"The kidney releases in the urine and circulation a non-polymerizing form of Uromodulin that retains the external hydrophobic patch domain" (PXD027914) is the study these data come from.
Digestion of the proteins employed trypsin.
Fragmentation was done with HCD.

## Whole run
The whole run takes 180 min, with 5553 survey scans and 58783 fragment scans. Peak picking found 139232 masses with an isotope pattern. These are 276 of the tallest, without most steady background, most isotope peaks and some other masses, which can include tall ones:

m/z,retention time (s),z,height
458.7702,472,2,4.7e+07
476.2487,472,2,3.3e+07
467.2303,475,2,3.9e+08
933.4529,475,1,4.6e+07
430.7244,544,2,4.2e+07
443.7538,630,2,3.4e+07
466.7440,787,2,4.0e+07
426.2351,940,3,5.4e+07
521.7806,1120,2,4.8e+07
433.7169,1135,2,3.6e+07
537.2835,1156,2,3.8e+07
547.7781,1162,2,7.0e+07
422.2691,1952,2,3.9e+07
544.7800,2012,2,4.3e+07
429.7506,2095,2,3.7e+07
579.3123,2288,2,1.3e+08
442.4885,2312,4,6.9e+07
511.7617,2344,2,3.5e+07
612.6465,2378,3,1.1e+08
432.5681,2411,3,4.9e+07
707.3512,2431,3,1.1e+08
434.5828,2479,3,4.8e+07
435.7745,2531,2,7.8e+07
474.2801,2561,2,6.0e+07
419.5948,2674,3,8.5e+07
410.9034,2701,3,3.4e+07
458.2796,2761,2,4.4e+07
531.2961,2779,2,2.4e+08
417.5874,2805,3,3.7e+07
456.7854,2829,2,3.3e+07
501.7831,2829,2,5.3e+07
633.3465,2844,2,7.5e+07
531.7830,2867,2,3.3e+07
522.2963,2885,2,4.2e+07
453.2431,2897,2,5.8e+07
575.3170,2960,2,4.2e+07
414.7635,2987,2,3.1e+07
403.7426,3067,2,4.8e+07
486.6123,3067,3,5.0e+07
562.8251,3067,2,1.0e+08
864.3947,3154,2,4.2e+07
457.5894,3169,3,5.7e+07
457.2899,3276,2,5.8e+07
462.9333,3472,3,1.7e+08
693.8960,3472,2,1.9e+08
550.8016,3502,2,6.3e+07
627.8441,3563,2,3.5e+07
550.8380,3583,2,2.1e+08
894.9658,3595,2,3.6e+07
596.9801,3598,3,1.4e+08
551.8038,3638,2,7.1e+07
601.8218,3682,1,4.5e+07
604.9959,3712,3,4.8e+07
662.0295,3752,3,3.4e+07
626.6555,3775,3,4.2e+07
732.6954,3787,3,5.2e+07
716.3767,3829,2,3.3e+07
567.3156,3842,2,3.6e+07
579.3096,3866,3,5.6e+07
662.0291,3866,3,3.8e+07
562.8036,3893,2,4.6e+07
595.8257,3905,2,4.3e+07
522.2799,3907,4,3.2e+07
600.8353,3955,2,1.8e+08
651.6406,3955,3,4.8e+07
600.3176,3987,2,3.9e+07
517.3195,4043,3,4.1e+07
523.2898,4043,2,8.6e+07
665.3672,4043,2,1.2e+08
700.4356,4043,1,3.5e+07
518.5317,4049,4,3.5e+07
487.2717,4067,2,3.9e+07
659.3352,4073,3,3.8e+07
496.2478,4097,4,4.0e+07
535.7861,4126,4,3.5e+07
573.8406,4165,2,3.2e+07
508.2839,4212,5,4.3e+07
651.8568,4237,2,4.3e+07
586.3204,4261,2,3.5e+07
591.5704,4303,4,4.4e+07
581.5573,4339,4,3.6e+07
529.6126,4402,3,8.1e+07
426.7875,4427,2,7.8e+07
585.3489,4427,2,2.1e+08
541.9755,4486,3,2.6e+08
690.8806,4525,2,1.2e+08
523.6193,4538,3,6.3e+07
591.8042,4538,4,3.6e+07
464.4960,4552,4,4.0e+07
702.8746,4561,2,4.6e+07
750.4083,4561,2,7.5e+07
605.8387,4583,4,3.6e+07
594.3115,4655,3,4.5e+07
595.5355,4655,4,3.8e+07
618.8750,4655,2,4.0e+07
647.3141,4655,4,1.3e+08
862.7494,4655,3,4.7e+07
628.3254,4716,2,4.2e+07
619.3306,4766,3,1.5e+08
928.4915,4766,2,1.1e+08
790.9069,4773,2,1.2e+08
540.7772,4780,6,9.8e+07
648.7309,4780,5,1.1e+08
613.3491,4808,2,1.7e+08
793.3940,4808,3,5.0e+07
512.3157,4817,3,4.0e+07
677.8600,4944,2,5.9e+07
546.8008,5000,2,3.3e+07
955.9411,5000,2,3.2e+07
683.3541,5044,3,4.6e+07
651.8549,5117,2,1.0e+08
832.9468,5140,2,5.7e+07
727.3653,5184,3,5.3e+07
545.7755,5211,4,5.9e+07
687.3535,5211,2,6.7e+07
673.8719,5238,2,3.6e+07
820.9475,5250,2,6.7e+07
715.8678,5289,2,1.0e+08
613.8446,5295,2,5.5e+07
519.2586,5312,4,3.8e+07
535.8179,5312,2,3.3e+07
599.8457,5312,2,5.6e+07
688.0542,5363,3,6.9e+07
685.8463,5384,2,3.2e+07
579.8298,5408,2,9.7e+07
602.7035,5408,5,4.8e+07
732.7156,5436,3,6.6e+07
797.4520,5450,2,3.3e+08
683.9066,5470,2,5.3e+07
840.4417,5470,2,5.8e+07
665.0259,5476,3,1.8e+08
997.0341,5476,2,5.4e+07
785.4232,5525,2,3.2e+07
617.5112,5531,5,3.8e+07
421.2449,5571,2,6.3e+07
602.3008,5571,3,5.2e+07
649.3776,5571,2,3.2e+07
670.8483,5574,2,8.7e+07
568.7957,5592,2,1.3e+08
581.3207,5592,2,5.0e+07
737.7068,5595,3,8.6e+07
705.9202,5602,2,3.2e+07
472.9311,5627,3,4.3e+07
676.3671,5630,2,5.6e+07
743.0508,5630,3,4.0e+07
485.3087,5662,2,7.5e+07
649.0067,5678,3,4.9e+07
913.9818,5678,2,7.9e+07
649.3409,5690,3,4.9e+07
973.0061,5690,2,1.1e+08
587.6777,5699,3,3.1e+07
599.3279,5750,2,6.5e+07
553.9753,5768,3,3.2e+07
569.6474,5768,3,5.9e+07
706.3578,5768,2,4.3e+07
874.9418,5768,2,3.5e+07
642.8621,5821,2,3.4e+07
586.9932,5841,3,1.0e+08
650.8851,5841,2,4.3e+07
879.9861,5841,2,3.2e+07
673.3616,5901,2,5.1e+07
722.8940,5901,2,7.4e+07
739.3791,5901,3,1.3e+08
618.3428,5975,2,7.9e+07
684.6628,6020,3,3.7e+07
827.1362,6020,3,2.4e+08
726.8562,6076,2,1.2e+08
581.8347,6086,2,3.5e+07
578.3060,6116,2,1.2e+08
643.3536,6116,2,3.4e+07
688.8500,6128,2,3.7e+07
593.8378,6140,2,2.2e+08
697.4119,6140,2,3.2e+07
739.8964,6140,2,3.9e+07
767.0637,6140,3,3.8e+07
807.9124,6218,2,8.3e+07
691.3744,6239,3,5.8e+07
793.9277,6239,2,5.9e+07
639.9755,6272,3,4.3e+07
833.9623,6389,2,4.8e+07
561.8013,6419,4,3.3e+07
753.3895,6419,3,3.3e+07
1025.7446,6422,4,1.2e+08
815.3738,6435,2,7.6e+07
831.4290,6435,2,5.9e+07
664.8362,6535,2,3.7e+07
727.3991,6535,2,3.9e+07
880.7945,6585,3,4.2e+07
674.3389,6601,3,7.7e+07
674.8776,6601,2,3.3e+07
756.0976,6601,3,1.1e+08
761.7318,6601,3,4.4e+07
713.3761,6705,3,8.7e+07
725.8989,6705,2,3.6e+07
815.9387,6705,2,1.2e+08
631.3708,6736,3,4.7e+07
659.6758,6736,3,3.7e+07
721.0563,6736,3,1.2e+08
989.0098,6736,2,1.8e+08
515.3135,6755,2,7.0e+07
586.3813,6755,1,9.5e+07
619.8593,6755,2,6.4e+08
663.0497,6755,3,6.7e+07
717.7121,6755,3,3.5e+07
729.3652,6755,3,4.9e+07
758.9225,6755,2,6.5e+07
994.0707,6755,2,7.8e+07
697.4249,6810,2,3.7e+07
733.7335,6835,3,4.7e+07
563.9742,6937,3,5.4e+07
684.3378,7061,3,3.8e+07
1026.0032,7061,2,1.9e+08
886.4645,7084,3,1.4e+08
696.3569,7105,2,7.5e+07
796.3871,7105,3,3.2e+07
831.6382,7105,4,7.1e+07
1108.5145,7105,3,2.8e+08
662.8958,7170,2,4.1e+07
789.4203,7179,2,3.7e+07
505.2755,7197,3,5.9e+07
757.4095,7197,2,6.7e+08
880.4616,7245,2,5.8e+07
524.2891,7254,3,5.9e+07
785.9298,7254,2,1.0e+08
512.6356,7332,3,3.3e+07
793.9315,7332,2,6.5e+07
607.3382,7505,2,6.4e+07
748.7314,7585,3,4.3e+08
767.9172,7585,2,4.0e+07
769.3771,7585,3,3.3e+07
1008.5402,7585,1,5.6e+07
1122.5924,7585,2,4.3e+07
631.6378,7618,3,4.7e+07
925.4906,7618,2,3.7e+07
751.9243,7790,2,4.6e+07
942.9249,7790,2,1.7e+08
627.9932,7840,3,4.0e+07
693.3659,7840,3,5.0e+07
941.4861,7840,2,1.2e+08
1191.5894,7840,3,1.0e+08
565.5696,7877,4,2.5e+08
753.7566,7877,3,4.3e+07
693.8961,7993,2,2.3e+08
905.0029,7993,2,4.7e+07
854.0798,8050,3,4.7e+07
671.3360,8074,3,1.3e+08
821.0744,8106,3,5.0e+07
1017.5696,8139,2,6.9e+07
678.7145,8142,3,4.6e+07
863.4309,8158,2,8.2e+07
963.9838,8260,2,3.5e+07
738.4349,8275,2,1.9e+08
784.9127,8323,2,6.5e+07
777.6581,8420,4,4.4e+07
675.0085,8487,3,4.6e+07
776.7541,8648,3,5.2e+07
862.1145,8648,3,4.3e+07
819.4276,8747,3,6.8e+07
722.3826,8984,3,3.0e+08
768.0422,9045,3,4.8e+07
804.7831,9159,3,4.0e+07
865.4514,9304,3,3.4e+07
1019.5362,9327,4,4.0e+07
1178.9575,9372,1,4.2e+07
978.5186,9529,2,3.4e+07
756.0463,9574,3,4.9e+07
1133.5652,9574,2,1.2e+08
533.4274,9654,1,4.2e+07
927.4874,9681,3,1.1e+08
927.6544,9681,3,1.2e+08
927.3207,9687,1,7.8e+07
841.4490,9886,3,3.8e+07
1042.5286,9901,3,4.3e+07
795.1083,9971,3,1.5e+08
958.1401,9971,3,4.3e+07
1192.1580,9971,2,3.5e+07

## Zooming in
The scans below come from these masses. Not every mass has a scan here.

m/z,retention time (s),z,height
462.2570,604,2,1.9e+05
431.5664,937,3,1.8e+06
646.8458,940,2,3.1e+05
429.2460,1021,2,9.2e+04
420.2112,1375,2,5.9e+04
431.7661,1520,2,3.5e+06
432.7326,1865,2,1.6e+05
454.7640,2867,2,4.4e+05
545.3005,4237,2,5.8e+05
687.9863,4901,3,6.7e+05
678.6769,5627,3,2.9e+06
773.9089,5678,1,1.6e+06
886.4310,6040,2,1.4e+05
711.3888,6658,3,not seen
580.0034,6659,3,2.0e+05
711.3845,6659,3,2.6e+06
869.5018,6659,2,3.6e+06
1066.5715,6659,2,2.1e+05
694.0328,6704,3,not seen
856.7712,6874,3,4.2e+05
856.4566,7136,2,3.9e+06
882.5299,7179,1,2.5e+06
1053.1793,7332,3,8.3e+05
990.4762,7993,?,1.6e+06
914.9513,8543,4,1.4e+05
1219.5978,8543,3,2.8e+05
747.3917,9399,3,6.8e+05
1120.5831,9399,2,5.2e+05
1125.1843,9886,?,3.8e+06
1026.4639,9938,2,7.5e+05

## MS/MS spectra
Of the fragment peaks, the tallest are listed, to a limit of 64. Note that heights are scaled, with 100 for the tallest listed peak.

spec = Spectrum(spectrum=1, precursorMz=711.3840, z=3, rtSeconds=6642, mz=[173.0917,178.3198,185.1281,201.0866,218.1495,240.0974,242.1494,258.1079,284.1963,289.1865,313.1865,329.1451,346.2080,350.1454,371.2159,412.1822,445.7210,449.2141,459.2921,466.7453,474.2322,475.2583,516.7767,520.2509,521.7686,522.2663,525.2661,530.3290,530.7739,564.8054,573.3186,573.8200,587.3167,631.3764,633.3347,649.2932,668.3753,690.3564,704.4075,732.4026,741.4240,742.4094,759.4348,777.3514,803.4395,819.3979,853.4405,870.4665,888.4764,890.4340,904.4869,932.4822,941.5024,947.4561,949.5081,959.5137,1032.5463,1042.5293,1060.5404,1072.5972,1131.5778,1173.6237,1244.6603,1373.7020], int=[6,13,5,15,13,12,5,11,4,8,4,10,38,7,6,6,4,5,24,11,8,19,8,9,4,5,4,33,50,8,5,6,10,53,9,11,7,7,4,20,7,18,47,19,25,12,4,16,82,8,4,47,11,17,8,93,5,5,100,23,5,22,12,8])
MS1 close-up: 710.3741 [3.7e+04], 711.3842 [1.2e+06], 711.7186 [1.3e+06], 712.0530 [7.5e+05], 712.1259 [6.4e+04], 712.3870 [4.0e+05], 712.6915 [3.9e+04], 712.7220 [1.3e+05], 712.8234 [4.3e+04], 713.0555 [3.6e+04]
Proposed peptide: LGLPHDVAEQLAEQTALGAAK, high
What each peak is:
173.09: int. TA
185.13: int. LA
201.09: int. AE
218.15: y2
240.10: int. EQ-H2O
242.15: int. QL
258.11: int. EQ
284.20: b3
289.19: y3
313.19: int. QLA
329.15: int. AEQ
346.21: y4
350.15: int. PHD
371.22: y8-H2O++
449.21: int. PHDV
459.29: y5
466.75: b9++
520.25: int. PHDVA
521.77: b10-H2O++
522.27: b10-H2O++ iso1
530.33: y6
530.77: b10++
587.32: b11++
631.38: y7
633.33: b6
649.29: int. PHDVAE
704.41: a7
732.40: b7
741.42: y8-H2O
742.41: y8-NH3
759.43: y8
803.44: b8
870.47: y9-H2O
888.48: y9
904.49: a9
932.48: b9
941.50: y10-H2O
959.51: y10
1032.55: a10
1042.53: b10-H2O
1060.54: b10
1072.60: y11
1173.62: b11
1244.66: b12
1373.70: b13

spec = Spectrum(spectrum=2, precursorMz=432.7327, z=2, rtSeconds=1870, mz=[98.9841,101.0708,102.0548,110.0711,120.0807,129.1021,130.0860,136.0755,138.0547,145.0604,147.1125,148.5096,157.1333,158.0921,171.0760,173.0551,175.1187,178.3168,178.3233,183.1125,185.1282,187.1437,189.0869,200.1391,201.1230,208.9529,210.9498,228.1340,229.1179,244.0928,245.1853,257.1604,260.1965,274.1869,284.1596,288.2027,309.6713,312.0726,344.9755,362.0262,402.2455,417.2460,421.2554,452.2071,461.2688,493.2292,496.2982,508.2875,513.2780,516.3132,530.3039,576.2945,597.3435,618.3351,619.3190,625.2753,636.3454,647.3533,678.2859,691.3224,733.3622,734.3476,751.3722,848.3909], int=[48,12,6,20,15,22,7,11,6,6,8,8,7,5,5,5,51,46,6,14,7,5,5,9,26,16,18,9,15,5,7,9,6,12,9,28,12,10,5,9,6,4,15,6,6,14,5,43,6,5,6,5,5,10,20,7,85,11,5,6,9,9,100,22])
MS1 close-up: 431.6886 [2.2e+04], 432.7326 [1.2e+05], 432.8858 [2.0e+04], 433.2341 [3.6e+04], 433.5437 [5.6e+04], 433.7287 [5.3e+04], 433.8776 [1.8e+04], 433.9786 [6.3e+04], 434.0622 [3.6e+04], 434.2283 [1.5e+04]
Proposed peptide: IDQSFVR, high
What each peak is:
101.07: imm. Q
120.08: imm. F
158.09: y1-NH3
175.12: y1
201.12: a2
229.12: b2
244.09: int. DQ
257.16: y2-NH3
274.19: y2
309.67: y5-H2O++
421.26: y3
508.29: y4
618.34: y5-H2O
619.32: y5-NH3
636.35: y5
733.36: y6-H2O
734.35: y6-NH3
751.37: y6

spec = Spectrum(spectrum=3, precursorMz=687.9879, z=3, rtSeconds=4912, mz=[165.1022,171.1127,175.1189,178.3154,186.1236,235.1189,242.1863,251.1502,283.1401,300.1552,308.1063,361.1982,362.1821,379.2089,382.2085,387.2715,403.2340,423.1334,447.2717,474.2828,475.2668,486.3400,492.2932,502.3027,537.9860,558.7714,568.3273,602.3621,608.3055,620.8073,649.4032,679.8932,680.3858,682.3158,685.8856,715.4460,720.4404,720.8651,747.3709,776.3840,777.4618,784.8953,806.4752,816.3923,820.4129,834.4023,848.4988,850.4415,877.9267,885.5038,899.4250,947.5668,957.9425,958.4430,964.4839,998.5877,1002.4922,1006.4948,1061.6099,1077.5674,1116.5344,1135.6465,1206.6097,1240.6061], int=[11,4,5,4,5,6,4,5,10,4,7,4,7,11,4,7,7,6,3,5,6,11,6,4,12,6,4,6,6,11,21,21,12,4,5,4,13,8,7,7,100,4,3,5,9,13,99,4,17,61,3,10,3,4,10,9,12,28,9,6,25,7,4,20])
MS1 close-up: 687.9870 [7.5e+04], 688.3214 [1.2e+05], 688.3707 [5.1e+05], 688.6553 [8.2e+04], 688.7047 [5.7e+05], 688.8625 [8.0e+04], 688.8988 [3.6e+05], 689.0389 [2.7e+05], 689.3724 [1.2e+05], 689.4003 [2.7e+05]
Proposed peptide: FC(cam)DAQSLPHPNIFSESGR, high
What each peak is:
175.12: y1
308.11: b2
423.13: b3
620.81: y11++
682.32: y6
720.87: y13++
776.38: y14-NH3++
784.90: y14++
820.41: y15++
877.93: y16++
957.94: y17++
958.44: y17++ iso1
1006.49: y9
1240.61: y11

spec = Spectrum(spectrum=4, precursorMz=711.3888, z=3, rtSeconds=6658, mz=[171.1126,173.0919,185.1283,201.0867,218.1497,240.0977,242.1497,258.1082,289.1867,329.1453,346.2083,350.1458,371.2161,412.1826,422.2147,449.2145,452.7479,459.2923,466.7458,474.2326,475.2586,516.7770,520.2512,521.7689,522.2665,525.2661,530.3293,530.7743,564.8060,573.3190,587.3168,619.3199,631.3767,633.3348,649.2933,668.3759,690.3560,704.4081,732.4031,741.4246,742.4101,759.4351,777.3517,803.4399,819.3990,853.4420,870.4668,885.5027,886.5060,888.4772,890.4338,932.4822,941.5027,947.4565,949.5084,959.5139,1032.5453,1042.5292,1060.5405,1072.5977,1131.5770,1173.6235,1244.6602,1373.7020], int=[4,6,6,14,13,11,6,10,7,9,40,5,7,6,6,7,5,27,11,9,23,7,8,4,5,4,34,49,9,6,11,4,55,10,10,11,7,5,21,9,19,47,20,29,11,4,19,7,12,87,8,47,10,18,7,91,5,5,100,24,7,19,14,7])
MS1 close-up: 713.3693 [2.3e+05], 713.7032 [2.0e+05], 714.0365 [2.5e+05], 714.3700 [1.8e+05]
Same precursor as scan 1 and at about the same time. The peaks in common include scan 1's y4, y5, y6, y7, y8, y9, y10 and y11.
Proposed peptide: LGLPHDVAEQLAEQTALGAAK, fairly high
What each peak is:
171.11: b2
173.09: int. TA
185.13: int. LA
201.09: int. AE
218.15: y2
240.10: int. EQ-H2O
242.15: int. QL
258.11: int. EQ
289.19: y3
329.15: int. AEQ
346.21: y4
350.15: int. PHD
371.22: y8-H2O++
449.21: int. PHDV
459.29: y5
466.75: b9++
520.25: int. PHDVA
521.77: b10-H2O++
522.27: b10-NH3++
530.33: y6
530.77: b10++
587.32: b11++
631.38: y7
633.33: b6
649.29: int. PHDVAE
704.41: a7
732.40: b7
741.42: y8-H2O
742.41: y8-NH3
759.44: y8
803.44: b8
870.47: y9-H2O
888.48: y9
932.48: b9
941.50: y10-H2O
959.51: y10
1032.55: a10
1042.53: b10-H2O
1060.54: b10
1072.60: y11
1173.62: b11
1244.66: b12
1373.70: b13

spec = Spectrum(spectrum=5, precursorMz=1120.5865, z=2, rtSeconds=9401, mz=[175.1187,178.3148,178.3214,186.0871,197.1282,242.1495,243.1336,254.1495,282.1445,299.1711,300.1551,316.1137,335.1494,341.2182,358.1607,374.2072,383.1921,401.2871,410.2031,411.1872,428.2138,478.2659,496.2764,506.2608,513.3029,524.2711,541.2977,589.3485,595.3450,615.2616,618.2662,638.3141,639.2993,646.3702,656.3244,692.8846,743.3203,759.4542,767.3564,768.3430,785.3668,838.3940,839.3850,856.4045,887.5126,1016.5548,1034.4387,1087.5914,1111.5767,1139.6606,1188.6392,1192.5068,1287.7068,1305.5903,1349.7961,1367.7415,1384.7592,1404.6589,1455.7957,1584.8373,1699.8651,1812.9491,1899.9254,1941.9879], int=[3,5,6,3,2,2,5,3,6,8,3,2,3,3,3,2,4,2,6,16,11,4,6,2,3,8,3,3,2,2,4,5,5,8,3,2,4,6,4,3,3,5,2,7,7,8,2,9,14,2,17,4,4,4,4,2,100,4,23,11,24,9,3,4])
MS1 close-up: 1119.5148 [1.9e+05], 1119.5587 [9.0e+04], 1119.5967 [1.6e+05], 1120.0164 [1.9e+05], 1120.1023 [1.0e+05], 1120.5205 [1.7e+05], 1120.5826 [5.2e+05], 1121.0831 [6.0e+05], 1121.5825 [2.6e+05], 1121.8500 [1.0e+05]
Proposed peptide: QGLEIDEAPVTAEQLGGMLLR, high
What each peak is:
175.12: y1
186.09: b2
197.13: int. PV
242.15: int. QL
243.13: int. LE
282.14: b3-NH3
299.17: b3
300.16: int. GLE
316.11: int. DEA
358.16: int. EID
401.29: y3
410.20: b4-H2O
411.19: b4-NH3
428.21: b4
513.30: a5
524.27: b5-NH3
541.30: b5
589.35: y5
638.31: b6-H2O
639.30: b6-NH3
646.37: y6
656.32: b6
692.88: y13++
759.45: y7
767.36: b7-H2O
768.34: b7-NH3
785.37: b7
838.39: b8-H2O
839.39: b8-NH3
856.40: b8
887.51: y8
1016.55: y9
1087.59: y10
1111.58: p-H2O++
1188.64: y11
1287.71: y12
1367.74: y13-NH3
1384.76: y13
1455.80: y14
1584.84: y15
1699.87: y16
1812.95: y17
1941.99: y18

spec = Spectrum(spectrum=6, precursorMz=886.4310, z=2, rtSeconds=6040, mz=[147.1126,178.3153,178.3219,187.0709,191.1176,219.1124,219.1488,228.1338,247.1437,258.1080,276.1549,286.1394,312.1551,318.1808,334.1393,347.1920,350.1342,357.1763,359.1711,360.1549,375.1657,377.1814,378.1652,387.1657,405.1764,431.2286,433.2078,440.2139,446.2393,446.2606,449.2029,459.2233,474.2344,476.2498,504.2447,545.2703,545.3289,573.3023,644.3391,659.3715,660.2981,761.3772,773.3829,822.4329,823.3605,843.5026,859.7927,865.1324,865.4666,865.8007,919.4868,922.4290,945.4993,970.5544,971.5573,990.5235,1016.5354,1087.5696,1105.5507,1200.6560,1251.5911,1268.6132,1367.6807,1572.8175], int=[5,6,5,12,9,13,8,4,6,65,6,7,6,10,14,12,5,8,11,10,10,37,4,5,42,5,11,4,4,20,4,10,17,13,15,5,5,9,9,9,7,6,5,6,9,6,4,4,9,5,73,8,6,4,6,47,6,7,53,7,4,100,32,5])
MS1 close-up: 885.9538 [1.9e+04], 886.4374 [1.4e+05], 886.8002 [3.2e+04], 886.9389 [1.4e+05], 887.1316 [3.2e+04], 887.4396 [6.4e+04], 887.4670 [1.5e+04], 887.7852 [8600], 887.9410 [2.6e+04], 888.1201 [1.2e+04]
Proposed peptide: ADAFVYDAPYNVVAEK, high
What each peak is:
147.11: y1
187.07: b2
191.12: int. AF-CO
219.11: int. AF
219.15: int. FV-CO
247.14: int. FV
258.11: b3
276.15: y2
318.18: int. AFV
334.14: int. DAF
347.19: y3
350.13: int. YDA
375.17: int. PYN
377.18: a4
378.17: int. VYD
387.17: b4-H2O
405.18: b4
433.21: int. DAFV
446.26: y4
449.20: int. VYDA
474.23: int. PYNV
476.25: a5
504.24: b5
545.33: y5
573.30: int. PYNVV
644.34: int. PYNVVA
659.37: y6
822.43: y7
919.49: y8
990.52: y9
1105.55: y10
1251.59: y11-NH3
1268.61: y11
1367.68: y12

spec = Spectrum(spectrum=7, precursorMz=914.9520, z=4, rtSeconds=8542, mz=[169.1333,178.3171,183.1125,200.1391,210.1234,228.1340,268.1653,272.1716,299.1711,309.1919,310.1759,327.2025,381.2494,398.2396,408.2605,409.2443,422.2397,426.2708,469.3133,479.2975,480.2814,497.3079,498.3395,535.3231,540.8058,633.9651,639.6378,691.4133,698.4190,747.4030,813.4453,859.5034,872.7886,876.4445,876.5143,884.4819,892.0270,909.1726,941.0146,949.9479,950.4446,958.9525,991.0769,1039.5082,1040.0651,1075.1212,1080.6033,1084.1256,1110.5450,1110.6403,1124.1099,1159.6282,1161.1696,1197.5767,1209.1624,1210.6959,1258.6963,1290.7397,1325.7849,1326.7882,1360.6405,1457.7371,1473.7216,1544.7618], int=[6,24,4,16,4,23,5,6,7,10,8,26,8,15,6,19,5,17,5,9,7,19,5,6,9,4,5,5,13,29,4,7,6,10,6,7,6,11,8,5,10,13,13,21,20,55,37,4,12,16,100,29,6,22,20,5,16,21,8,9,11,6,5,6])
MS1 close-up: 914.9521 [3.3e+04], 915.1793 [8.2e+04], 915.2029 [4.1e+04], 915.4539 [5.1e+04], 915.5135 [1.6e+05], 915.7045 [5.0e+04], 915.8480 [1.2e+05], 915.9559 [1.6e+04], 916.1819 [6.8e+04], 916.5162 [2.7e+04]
Proposed peptide: QLDQAEYDALTKPSQNNPVALYSAYEPDLFQK, fairly high
What each peak is:
268.17: y4++
422.24: y3
535.32: y4
747.40: y6
876.44: y7
949.95: b17-H2O++
950.44: b17-NH3++
958.95: b17++
1039.51: y8
1110.55: y9
1197.58: y10
1360.64: y11
1473.72: b13
1544.76: y13

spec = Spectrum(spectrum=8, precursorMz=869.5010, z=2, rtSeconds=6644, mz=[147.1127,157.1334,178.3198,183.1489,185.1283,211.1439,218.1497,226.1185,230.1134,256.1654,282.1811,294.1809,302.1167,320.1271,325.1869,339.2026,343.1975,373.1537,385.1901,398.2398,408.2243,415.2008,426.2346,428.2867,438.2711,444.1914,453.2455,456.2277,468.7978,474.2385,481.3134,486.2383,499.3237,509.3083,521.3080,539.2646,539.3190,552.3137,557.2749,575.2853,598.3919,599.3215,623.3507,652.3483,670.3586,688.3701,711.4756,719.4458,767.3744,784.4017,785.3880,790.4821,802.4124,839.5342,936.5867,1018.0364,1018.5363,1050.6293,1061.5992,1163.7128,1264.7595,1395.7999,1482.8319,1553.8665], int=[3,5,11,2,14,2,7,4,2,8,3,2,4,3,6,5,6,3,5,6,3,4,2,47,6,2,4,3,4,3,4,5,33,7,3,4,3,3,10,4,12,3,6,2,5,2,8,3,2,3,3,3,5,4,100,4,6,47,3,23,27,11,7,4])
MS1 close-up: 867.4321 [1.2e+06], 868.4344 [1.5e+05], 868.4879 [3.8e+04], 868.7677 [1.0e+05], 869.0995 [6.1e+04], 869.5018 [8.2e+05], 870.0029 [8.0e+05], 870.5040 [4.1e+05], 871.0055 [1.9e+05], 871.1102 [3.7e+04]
Proposed peptide: LAASMTLNPQLVAPIAK, high
What each peak is:
147.11: y1
157.13: a2
183.15: int. PI-CO
185.13: b2
211.14: int. PI
218.15: y2
226.12: int. PQ
230.11: int. AAS
256.17: b3
282.18: int. API
302.12: int. SMT-H2O
320.13: int. SMT
325.19: b4-H2O
339.20: int. PQL
343.20: b4
426.23: int. TLNP
428.29: y4
438.27: int. PQLV
453.25: int. LNPQ
456.23: b5-H2O
468.80: y9++
474.24: b5
499.32: y5
509.31: int. PQLVA
557.27: b6-H2O
575.29: b6
598.39: y6
670.36: b7-H2O
688.37: b7
711.48: y7
784.40: b8-H2O
785.39: b8-NH3
802.41: b8
839.53: y8
936.59: y9
1050.63: y10
1163.71: y11
1264.76: y12
1395.80: y13
1482.83: y14
1553.87: y15

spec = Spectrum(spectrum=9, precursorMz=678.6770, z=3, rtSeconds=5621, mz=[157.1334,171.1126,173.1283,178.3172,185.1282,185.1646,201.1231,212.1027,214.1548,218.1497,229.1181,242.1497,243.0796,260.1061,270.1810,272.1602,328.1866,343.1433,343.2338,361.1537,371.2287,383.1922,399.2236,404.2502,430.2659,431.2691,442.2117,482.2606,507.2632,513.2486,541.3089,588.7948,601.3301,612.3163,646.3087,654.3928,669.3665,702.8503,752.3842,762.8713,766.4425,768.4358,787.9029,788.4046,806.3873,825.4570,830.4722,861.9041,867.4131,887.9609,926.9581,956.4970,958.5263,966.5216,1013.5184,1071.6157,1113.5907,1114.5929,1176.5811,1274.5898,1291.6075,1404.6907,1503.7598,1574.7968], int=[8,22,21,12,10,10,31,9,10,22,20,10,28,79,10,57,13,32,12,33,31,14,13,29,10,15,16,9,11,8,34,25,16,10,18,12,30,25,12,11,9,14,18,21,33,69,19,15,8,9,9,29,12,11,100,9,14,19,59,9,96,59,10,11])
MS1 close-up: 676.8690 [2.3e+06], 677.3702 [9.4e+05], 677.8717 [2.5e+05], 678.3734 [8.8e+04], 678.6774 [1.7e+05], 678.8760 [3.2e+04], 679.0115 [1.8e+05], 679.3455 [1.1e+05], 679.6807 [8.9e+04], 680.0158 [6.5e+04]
Proposed peptide: MQTVAVIDYGMGNLHSVAK, high
What each peak is:
171.11: int. VA
201.12: y2-NH3
218.15: y2
229.12: int. ID
243.08: b2-NH3
260.11: b2
270.18: int. VAV
272.16: int. TVA
328.19: int. VID
343.14: b3-H2O
361.15: b3
371.23: int. TVAV
399.22: int. AVID
404.25: y4
442.21: b4-H2O
507.26: y10++
513.25: b5-H2O
541.31: y5
588.79: y11++
612.32: b6-H2O
646.31: y12++
654.39: y6
702.85: y13++
752.38: y14++
768.44: y7
787.90: y15++
788.40: y15++ iso1
825.46: y8
887.96: y17++
956.50: y9
1013.52: y10
1176.58: y11
1274.59: y12-NH3
1291.61: y12
1404.69: y13
1503.76: y14
1574.80: y15

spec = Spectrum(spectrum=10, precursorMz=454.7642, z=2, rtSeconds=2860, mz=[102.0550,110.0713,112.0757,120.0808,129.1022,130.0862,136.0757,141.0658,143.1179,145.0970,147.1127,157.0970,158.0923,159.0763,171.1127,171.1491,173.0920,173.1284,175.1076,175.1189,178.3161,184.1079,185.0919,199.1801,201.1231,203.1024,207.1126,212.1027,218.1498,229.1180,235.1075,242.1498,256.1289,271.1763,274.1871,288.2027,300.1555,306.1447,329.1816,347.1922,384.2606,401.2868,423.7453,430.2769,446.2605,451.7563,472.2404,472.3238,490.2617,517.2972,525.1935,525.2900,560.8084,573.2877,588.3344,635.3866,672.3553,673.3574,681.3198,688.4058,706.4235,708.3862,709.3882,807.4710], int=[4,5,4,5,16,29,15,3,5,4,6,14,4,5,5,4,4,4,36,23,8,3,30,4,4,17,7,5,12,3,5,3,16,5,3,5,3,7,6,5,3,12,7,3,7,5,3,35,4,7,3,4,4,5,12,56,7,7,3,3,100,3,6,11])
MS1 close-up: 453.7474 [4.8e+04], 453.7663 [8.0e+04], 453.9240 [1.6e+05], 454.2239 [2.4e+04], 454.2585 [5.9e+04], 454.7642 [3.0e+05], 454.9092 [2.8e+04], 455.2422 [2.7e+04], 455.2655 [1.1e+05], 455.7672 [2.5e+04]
Proposed peptide: TTAYALLR, fairly high; TTAYAILR, very low
What each peak is under the best match:
136.08: imm. Y
145.10: int. TA-CO
158.09: y1-NH3
173.09: int. TA
175.11: a2
175.12: y1
185.09: b2-H2O
203.10: b2
207.11: int. AY-CO
235.11: int. AY
256.13: b3-H2O
271.18: y2-NH3
288.20: y2
306.14: int. AYA
384.26: y3-NH3
401.29: y3
472.32: y4
635.39: y5
706.42: y6
807.47: y7

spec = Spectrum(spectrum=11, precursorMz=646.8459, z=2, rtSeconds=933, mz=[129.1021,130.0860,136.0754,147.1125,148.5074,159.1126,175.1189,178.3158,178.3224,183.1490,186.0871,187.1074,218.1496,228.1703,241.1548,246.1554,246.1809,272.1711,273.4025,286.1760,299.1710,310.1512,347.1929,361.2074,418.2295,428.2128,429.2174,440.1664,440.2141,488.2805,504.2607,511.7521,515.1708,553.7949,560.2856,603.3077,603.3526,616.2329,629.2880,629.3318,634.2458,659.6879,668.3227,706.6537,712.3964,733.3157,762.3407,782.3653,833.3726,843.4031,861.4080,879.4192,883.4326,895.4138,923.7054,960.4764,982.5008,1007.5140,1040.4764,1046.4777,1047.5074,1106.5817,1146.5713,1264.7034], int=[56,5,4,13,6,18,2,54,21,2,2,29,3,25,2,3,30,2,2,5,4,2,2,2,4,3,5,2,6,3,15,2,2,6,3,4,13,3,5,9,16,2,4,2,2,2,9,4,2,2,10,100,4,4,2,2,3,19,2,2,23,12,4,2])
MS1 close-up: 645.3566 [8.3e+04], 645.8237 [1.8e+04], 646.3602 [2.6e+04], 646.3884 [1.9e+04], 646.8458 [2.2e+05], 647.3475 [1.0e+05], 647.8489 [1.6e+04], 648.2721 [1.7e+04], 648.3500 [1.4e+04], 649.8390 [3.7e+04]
Proposed peptide: SVVKPNSYGDVK, high
What each peak is:
129.10: y1-H2O
130.09: y1-NH3
136.08: imm. Y
147.11: y1
159.11: a2
187.11: b2
228.17: y2-H2O
246.18: y2
286.18: b3
361.21: y3
418.23: y4
440.21: y8++
504.26: y9++
553.79: y10++
634.25: int. PNSYGD
668.32: y6
712.40: b7
782.37: y7
861.41: y8-H2O
879.42: y8
1007.51: y9
1047.51: b10
1106.58: y10
1146.57: b11

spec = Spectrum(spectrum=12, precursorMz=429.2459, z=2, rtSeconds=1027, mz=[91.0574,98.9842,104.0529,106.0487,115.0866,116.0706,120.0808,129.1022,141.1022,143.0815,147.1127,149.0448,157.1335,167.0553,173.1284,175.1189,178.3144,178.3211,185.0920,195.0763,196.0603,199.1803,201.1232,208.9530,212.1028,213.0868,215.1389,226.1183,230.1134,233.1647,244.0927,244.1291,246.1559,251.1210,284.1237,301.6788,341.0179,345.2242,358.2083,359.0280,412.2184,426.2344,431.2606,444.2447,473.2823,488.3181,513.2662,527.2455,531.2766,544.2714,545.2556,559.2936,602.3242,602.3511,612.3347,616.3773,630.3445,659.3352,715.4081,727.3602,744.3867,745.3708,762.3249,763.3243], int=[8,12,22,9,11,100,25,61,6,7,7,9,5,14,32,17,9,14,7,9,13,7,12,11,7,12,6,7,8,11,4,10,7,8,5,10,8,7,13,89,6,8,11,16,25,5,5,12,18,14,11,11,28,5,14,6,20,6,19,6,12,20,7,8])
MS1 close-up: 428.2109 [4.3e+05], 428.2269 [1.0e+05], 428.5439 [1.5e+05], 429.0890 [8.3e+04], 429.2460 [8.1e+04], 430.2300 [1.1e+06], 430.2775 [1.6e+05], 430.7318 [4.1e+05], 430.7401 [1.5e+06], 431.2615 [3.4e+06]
Proposed peptide: AALEQVAR, high
What each peak is:
115.09: a2
143.08: b2
175.12: y1
246.16: y2
345.22: y3
358.21: y6++
473.28: y4
513.27: b5
602.32: y5
612.33: b6
715.41: y6
Apparently also in the isolation window: SLKDSVNP [z=2] - y1 116.07, b2 201.12, y2 230.11, b4 444.24, b5 531.28, b6 630.34, y6 659.34, b7 744.39

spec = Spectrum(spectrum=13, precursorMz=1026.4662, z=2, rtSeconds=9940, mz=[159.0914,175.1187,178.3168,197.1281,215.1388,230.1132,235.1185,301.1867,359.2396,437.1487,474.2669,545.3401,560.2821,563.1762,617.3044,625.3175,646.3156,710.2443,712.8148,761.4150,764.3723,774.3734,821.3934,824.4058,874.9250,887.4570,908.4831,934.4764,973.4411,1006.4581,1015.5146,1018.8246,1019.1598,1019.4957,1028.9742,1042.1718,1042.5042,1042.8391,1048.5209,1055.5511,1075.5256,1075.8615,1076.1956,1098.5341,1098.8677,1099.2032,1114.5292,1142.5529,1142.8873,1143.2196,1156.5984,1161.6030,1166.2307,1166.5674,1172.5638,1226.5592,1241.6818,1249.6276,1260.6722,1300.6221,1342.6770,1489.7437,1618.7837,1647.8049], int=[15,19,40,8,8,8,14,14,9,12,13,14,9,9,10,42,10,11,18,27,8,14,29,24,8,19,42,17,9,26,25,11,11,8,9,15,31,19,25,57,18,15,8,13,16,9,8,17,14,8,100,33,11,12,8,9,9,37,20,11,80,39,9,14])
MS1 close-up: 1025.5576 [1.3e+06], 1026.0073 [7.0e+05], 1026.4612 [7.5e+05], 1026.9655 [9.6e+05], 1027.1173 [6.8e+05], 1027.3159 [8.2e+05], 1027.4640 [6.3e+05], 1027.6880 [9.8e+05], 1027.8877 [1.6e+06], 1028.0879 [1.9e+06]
Proposed peptide: ASDC(cam)EFWTFFSESVLAR, high
What each peak is:
159.09: imm. W
175.12: y1
359.24: y3
437.15: int. C(cam)EF
545.34: y5
563.18: b5
710.24: b6
761.42: y7
908.48: y8
1055.55: y9
1156.60: y10
1342.68: y11
1489.74: y12
1618.78: y13

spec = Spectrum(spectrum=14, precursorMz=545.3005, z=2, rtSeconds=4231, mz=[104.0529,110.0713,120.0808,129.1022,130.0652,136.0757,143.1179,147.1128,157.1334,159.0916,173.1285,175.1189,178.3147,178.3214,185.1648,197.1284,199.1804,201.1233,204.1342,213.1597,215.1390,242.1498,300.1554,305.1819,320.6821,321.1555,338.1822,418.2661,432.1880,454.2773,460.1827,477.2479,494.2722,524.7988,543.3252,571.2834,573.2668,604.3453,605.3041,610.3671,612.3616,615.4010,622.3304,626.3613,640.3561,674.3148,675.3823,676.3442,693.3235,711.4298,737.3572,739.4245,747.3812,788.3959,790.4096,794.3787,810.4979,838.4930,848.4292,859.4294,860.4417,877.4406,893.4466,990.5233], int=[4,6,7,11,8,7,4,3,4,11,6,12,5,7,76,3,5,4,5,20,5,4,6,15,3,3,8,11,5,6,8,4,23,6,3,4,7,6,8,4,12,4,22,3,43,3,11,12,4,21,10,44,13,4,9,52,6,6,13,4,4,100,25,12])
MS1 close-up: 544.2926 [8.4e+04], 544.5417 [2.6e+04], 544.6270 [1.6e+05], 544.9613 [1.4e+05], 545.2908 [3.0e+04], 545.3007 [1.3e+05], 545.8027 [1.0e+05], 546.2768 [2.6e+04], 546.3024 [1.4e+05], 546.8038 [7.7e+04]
Proposed peptide: VISDAWLTGK, high
What each peak is:
129.10: y1-H2O
147.11: y1
159.09: imm. W
185.16: a2
204.13: y2
213.16: b2
305.18: y3
418.27: y4
460.18: int. SDAW
604.35: y5
675.38: y6
790.41: y7
859.43: y8-H2O
877.44: y8
990.52: y9
Apparently also in the isolation window: RPLSWVVGDQGVYR [z=3] - y1 175.12, y2 338.18, b4 454.28, y4 494.27, y5 622.33, b5 640.36, y6 737.36, b6 739.42, y7 794.38, b7 838.49, y8 893.45

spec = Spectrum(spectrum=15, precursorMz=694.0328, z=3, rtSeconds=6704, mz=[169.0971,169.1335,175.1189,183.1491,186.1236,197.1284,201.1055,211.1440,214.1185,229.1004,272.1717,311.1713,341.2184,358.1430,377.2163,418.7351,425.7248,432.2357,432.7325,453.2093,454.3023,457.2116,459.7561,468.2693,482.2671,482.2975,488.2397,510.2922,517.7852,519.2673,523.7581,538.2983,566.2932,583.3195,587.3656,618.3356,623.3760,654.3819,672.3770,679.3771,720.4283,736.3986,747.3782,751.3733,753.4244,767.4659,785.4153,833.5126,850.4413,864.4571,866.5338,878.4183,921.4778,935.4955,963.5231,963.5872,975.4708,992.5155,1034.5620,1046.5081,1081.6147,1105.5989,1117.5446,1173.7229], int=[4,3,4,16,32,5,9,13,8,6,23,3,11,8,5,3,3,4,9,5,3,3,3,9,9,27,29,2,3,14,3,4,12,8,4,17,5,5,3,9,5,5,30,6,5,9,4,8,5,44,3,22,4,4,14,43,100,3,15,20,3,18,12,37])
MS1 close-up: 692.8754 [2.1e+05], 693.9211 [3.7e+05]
Proposed peptide: MKLPIYLDYSATTPVDPR, low
What each peak is:
175.12: y1
272.17: y2
566.29: y5-NH3
583.32: y5
785.42: y7

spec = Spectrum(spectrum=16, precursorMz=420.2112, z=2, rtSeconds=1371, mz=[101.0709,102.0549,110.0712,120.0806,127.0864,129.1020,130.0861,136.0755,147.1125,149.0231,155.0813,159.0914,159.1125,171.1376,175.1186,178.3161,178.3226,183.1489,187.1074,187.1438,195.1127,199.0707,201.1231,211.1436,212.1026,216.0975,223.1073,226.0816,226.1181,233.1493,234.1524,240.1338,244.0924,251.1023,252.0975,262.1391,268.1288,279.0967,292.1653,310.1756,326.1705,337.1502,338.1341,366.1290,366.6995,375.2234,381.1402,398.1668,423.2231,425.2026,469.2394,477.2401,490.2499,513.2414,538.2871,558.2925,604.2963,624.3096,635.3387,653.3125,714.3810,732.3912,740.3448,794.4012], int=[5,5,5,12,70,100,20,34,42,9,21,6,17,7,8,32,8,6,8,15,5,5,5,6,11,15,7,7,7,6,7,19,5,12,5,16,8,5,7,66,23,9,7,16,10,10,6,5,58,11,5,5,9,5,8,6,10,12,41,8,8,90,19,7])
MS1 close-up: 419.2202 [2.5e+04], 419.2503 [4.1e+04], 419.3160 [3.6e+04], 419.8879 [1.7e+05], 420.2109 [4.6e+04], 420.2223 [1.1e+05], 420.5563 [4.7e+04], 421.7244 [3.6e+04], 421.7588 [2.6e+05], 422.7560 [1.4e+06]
Proposed peptide: VSYDIDK, fairly high
What each peak is:
129.10: y1-H2O
130.09: y1-NH3
136.08: imm. Y
147.11: y1
159.11: a2
187.11: b2
262.14: y2
375.22: y3
490.25: y4
653.31: y5
740.34: y6

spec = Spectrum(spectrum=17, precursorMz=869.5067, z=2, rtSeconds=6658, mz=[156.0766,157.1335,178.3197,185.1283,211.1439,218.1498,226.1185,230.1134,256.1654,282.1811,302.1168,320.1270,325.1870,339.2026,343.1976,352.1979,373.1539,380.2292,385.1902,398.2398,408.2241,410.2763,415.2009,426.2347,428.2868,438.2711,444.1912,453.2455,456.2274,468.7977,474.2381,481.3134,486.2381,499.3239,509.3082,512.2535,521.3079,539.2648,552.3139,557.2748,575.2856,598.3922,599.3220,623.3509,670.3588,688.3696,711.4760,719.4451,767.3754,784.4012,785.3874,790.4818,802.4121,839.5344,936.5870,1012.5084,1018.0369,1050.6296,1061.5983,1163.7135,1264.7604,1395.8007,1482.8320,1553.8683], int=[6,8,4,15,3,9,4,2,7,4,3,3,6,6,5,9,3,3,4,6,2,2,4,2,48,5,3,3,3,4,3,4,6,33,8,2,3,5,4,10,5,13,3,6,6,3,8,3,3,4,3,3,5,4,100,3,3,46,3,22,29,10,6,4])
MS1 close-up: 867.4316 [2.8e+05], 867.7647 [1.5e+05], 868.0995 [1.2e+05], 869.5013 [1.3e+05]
Same precursor as scan 8 and at about the same time. The peaks in common include that scan's y9, y9++, y10, y11, y12, y13, y14 and y15.
Proposed peptide: LAASMTLNPQLVAPIAK, fairly high
What each peak is:
157.13: a2
185.13: b2
211.14: int. PI
218.15: y2
226.12: int. PQ
230.11: int. AAS
256.17: b3
282.18: int. API
302.12: int. SMT-H2O
320.13: int. SMT
325.19: b4-H2O
339.20: int. PQL
343.20: b4
410.28: y4-H2O
426.23: int. TLNP
428.29: y4
438.27: int. PQLV
453.25: int. LNPQ
456.23: b5-H2O
468.80: y9++
474.24: b5
499.32: y5
509.31: int. PQLVA
557.27: b6-H2O
575.29: b6
598.39: y6
670.36: b7-H2O
688.37: b7
711.48: y7
784.40: b8-H2O
785.39: b8-NH3
802.41: b8
839.53: y8
936.59: y9
1050.63: y10
1163.71: y11
1264.76: y12
1395.80: y13
1482.83: y14
1553.87: y15

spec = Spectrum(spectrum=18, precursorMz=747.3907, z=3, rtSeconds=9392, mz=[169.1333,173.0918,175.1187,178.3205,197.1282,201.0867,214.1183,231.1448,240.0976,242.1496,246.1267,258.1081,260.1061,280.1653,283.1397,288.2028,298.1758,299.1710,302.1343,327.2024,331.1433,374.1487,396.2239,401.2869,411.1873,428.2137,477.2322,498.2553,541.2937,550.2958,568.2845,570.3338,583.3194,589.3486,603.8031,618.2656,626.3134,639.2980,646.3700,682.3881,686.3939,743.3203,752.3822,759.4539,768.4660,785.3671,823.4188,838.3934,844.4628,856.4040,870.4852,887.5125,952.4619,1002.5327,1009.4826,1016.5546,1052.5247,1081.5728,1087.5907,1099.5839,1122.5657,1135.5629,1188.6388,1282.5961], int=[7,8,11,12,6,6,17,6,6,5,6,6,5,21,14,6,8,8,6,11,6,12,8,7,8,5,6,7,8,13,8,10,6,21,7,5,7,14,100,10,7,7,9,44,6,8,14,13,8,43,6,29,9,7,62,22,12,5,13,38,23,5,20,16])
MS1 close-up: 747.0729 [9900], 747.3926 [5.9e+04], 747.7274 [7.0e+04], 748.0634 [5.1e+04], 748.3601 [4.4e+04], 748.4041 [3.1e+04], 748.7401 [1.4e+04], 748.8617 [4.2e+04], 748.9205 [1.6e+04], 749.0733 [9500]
Same neutral mass as scan 5, in a different charge state and at about the same time. Shared peaks include that scan's y3, y5, y6, y7, y8, y9, y10 and y11.
Proposed peptide: QGLEIDEAPVTAEQLGGMLLR, high
What each peak is:
169.13: int. PV-CO
173.09: int. TA
175.12: y1
197.13: int. PV
201.09: int. EA
240.10: int. EQ-H2O
242.15: int. QL
258.11: int. EQ
280.17: int. PVT-H2O
288.20: y2
298.18: int. PVT
299.17: b3
302.13: int. TAE
401.29: y3
411.19: b4-NH3
428.21: b4
498.26: int. PVTAE
541.29: b5
589.35: y5
626.31: int. PVTAEQ
639.30: b6-NH3
646.37: y6
759.45: y7
785.37: b7
838.39: b8-H2O
856.40: b8
870.49: y8-NH3
887.51: y8
1016.55: y9
1052.52: b10
1087.59: y10
1135.56: b11-H2O
1188.64: y11

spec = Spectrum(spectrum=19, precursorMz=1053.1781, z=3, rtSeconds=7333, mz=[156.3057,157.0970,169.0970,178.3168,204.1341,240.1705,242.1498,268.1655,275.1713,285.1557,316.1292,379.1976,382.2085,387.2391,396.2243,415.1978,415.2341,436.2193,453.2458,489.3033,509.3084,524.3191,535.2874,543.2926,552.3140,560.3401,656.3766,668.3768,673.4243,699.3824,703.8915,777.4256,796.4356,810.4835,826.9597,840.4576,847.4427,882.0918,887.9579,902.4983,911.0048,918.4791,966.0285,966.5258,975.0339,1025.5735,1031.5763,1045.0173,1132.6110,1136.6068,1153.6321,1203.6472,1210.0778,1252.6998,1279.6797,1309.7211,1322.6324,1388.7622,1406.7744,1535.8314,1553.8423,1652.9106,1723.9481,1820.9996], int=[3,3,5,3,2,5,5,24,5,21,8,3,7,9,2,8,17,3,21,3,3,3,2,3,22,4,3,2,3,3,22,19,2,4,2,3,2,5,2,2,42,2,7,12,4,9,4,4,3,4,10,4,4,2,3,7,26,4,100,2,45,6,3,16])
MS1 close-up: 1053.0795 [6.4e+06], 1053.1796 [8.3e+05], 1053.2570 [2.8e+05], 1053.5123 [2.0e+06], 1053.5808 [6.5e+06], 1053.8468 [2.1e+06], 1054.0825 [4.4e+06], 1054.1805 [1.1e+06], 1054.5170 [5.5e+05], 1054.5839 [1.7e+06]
Proposed peptide: WEVVPQSQDAAGDTAPAGSDFLEQDLVRR, low
What each peak is:
316.13: b2
415.20: b3
887.96: y16++
1045.02: y20++
1210.08: y23++
1322.63: y25++

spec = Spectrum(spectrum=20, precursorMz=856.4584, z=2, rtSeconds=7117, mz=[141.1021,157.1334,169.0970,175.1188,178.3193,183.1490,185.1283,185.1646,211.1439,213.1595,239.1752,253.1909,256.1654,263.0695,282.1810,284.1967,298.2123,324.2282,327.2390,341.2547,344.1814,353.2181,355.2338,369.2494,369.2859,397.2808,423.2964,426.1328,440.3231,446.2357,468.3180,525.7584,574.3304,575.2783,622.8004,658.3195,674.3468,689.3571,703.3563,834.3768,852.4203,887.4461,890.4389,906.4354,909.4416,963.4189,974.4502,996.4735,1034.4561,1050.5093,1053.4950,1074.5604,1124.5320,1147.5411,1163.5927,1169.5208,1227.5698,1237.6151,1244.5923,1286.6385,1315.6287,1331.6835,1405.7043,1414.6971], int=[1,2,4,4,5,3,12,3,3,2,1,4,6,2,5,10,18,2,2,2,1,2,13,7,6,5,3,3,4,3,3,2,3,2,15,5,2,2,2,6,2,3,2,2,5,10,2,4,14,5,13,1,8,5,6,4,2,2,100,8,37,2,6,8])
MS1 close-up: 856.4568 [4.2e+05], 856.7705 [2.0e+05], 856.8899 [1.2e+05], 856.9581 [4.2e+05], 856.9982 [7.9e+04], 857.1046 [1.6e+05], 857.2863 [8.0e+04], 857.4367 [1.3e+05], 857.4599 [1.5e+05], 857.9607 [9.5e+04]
Proposed peptide: LALVAPLAEC(cam)VEAAER, high
What each peak is:
141.10: int. AP-CO
157.13: a2
169.10: int. AP
175.12: y1
183.15: int. PL-CO
185.13: b2
185.16: int. LV-CO
211.14: int. PL
213.16: int. LV
282.18: int. APL
284.20: int. ALV
298.21: b3
353.22: int. APLA
355.23: int. ALVA
369.29: a4
397.28: b4
440.32: a5
446.24: y4
468.32: b5
575.28: y5
622.80: y11++
658.32: y12++
674.35: y6
834.38: y7
963.42: y8
1034.46: y9
1147.54: y10
1227.57: y11-NH3
1244.59: y11
1315.63: y12
1414.70: y13

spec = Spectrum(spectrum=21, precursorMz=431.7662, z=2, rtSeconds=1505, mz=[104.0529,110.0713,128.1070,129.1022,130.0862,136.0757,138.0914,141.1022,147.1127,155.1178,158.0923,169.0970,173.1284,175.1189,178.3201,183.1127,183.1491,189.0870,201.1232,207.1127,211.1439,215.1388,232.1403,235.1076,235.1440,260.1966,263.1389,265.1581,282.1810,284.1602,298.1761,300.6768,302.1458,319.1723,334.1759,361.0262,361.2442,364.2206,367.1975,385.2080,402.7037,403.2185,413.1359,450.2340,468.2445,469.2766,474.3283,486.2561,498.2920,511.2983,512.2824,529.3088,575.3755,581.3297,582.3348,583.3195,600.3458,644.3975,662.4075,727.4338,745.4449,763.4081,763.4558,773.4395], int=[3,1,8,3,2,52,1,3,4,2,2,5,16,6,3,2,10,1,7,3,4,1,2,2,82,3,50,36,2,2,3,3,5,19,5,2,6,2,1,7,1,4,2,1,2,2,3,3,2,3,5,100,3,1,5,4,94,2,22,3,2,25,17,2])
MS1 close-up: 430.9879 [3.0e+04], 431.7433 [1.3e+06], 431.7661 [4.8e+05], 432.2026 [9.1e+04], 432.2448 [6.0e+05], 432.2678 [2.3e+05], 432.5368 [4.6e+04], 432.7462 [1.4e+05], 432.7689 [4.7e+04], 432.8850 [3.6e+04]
Proposed peptide: no reliable match

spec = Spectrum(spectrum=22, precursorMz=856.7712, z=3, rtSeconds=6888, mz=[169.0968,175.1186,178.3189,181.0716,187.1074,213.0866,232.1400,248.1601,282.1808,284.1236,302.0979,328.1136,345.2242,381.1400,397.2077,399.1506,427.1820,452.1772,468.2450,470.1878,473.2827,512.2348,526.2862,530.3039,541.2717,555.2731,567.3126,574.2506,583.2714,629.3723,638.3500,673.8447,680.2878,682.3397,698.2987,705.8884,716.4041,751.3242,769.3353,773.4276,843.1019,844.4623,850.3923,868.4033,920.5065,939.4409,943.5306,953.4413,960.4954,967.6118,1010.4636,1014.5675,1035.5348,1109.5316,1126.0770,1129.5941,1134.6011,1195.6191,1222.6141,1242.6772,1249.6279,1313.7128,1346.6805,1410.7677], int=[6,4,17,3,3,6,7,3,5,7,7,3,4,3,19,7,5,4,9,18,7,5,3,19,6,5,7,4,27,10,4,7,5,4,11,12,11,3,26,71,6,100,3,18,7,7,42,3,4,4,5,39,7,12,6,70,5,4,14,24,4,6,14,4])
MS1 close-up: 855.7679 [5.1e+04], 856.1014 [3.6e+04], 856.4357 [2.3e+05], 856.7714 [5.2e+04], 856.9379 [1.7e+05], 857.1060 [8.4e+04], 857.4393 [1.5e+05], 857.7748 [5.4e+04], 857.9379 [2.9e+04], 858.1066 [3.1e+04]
Proposed peptide: VSGQSTQHQGVLPDVDFPSIIDTK, fairly high
What each peak is:
169.10: b2-H2O
187.11: b2
248.16: y2
427.18: int. PDVD
526.29: int. PSIID
555.27: b11++
574.25: int. PDVDF
673.84: y12++
920.51: y8
953.44: b9
1010.46: b10
1035.53: y9
1109.53: b11
1134.60: y10
1222.61: b12
1249.63: y11
1346.68: y12

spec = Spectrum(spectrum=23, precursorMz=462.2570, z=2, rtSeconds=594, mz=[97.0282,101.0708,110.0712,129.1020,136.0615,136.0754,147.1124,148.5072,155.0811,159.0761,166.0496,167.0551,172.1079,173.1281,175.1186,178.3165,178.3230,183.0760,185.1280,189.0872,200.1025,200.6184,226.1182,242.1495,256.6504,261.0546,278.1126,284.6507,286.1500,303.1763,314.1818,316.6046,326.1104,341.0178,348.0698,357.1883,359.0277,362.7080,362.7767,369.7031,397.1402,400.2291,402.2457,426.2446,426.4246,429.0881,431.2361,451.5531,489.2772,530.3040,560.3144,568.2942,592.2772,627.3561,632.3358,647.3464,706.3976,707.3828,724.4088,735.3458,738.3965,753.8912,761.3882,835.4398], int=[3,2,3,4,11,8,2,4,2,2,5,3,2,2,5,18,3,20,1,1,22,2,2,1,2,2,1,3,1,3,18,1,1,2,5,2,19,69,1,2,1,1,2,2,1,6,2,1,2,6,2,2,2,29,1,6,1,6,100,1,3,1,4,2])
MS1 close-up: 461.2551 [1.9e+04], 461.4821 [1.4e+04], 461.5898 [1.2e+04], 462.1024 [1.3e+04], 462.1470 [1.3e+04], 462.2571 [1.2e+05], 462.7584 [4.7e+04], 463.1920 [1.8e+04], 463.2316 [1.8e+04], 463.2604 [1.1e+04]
Proposed peptide: AQPPQVQR, high
What each peak is:
101.07: imm. Q
172.11: a2
175.12: y1
183.08: b2-NH3
200.10: b2
226.12: int. QP
286.15: y2-NH3
303.18: y2
314.18: y5++
362.71: y6++
402.25: y3
530.30: y4
627.36: y5
707.38: y6-NH3
724.41: y6
835.44: y7-NH3

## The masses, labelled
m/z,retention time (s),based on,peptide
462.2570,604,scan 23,AQPPQVQR
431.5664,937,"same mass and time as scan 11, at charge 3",SVVKPNSYGDVK
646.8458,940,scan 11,SVVKPNSYGDVK
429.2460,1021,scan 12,AALEQVAR
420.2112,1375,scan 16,VSYDIDK
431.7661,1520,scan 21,not assigned
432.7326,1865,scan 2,IDQSFVR
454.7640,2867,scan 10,TTAYALLR
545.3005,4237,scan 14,VISDAWLTGK
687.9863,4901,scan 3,FC(cam)DAQSLPHPNIFSESGR
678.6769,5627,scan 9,MQTVAVIDYGMGNLHSVAK
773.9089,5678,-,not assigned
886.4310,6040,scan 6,ADAFVYDAPYNVVAEK
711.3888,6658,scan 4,LGLPHDVAEQLAEQTALGAAK
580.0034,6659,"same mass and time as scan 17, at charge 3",LAASMTLNPQLVAPIAK
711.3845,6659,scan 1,LGLPHDVAEQLAEQTALGAAK
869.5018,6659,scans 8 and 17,LAASMTLNPQLVAPIAK
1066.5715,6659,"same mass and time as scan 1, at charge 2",LGLPHDVAEQLAEQTALGAAK
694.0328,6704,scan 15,MKLPIYLDYSATTPVDPR (only a guess)
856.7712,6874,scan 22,VSGQSTQHQGVLPDVDFPSIIDTK
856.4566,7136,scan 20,LALVAPLAEC(cam)VEAAER
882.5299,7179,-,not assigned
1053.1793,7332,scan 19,WEVVPQSQDAAGDTAPAGSDFLEQDLVRR (uncertain)
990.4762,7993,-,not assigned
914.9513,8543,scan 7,QLDQAEYDALTKPSQNNPVALYSAYEPDLFQK
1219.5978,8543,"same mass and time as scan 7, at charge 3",QLDQAEYDALTKPSQNNPVALYSAYEPDLFQK
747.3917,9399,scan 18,QGLEIDEAPVTAEQLGGMLLR
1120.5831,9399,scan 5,QGLEIDEAPVTAEQLGGMLLR
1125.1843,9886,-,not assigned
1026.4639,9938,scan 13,ASDC(cam)EFWTFFSESVLAR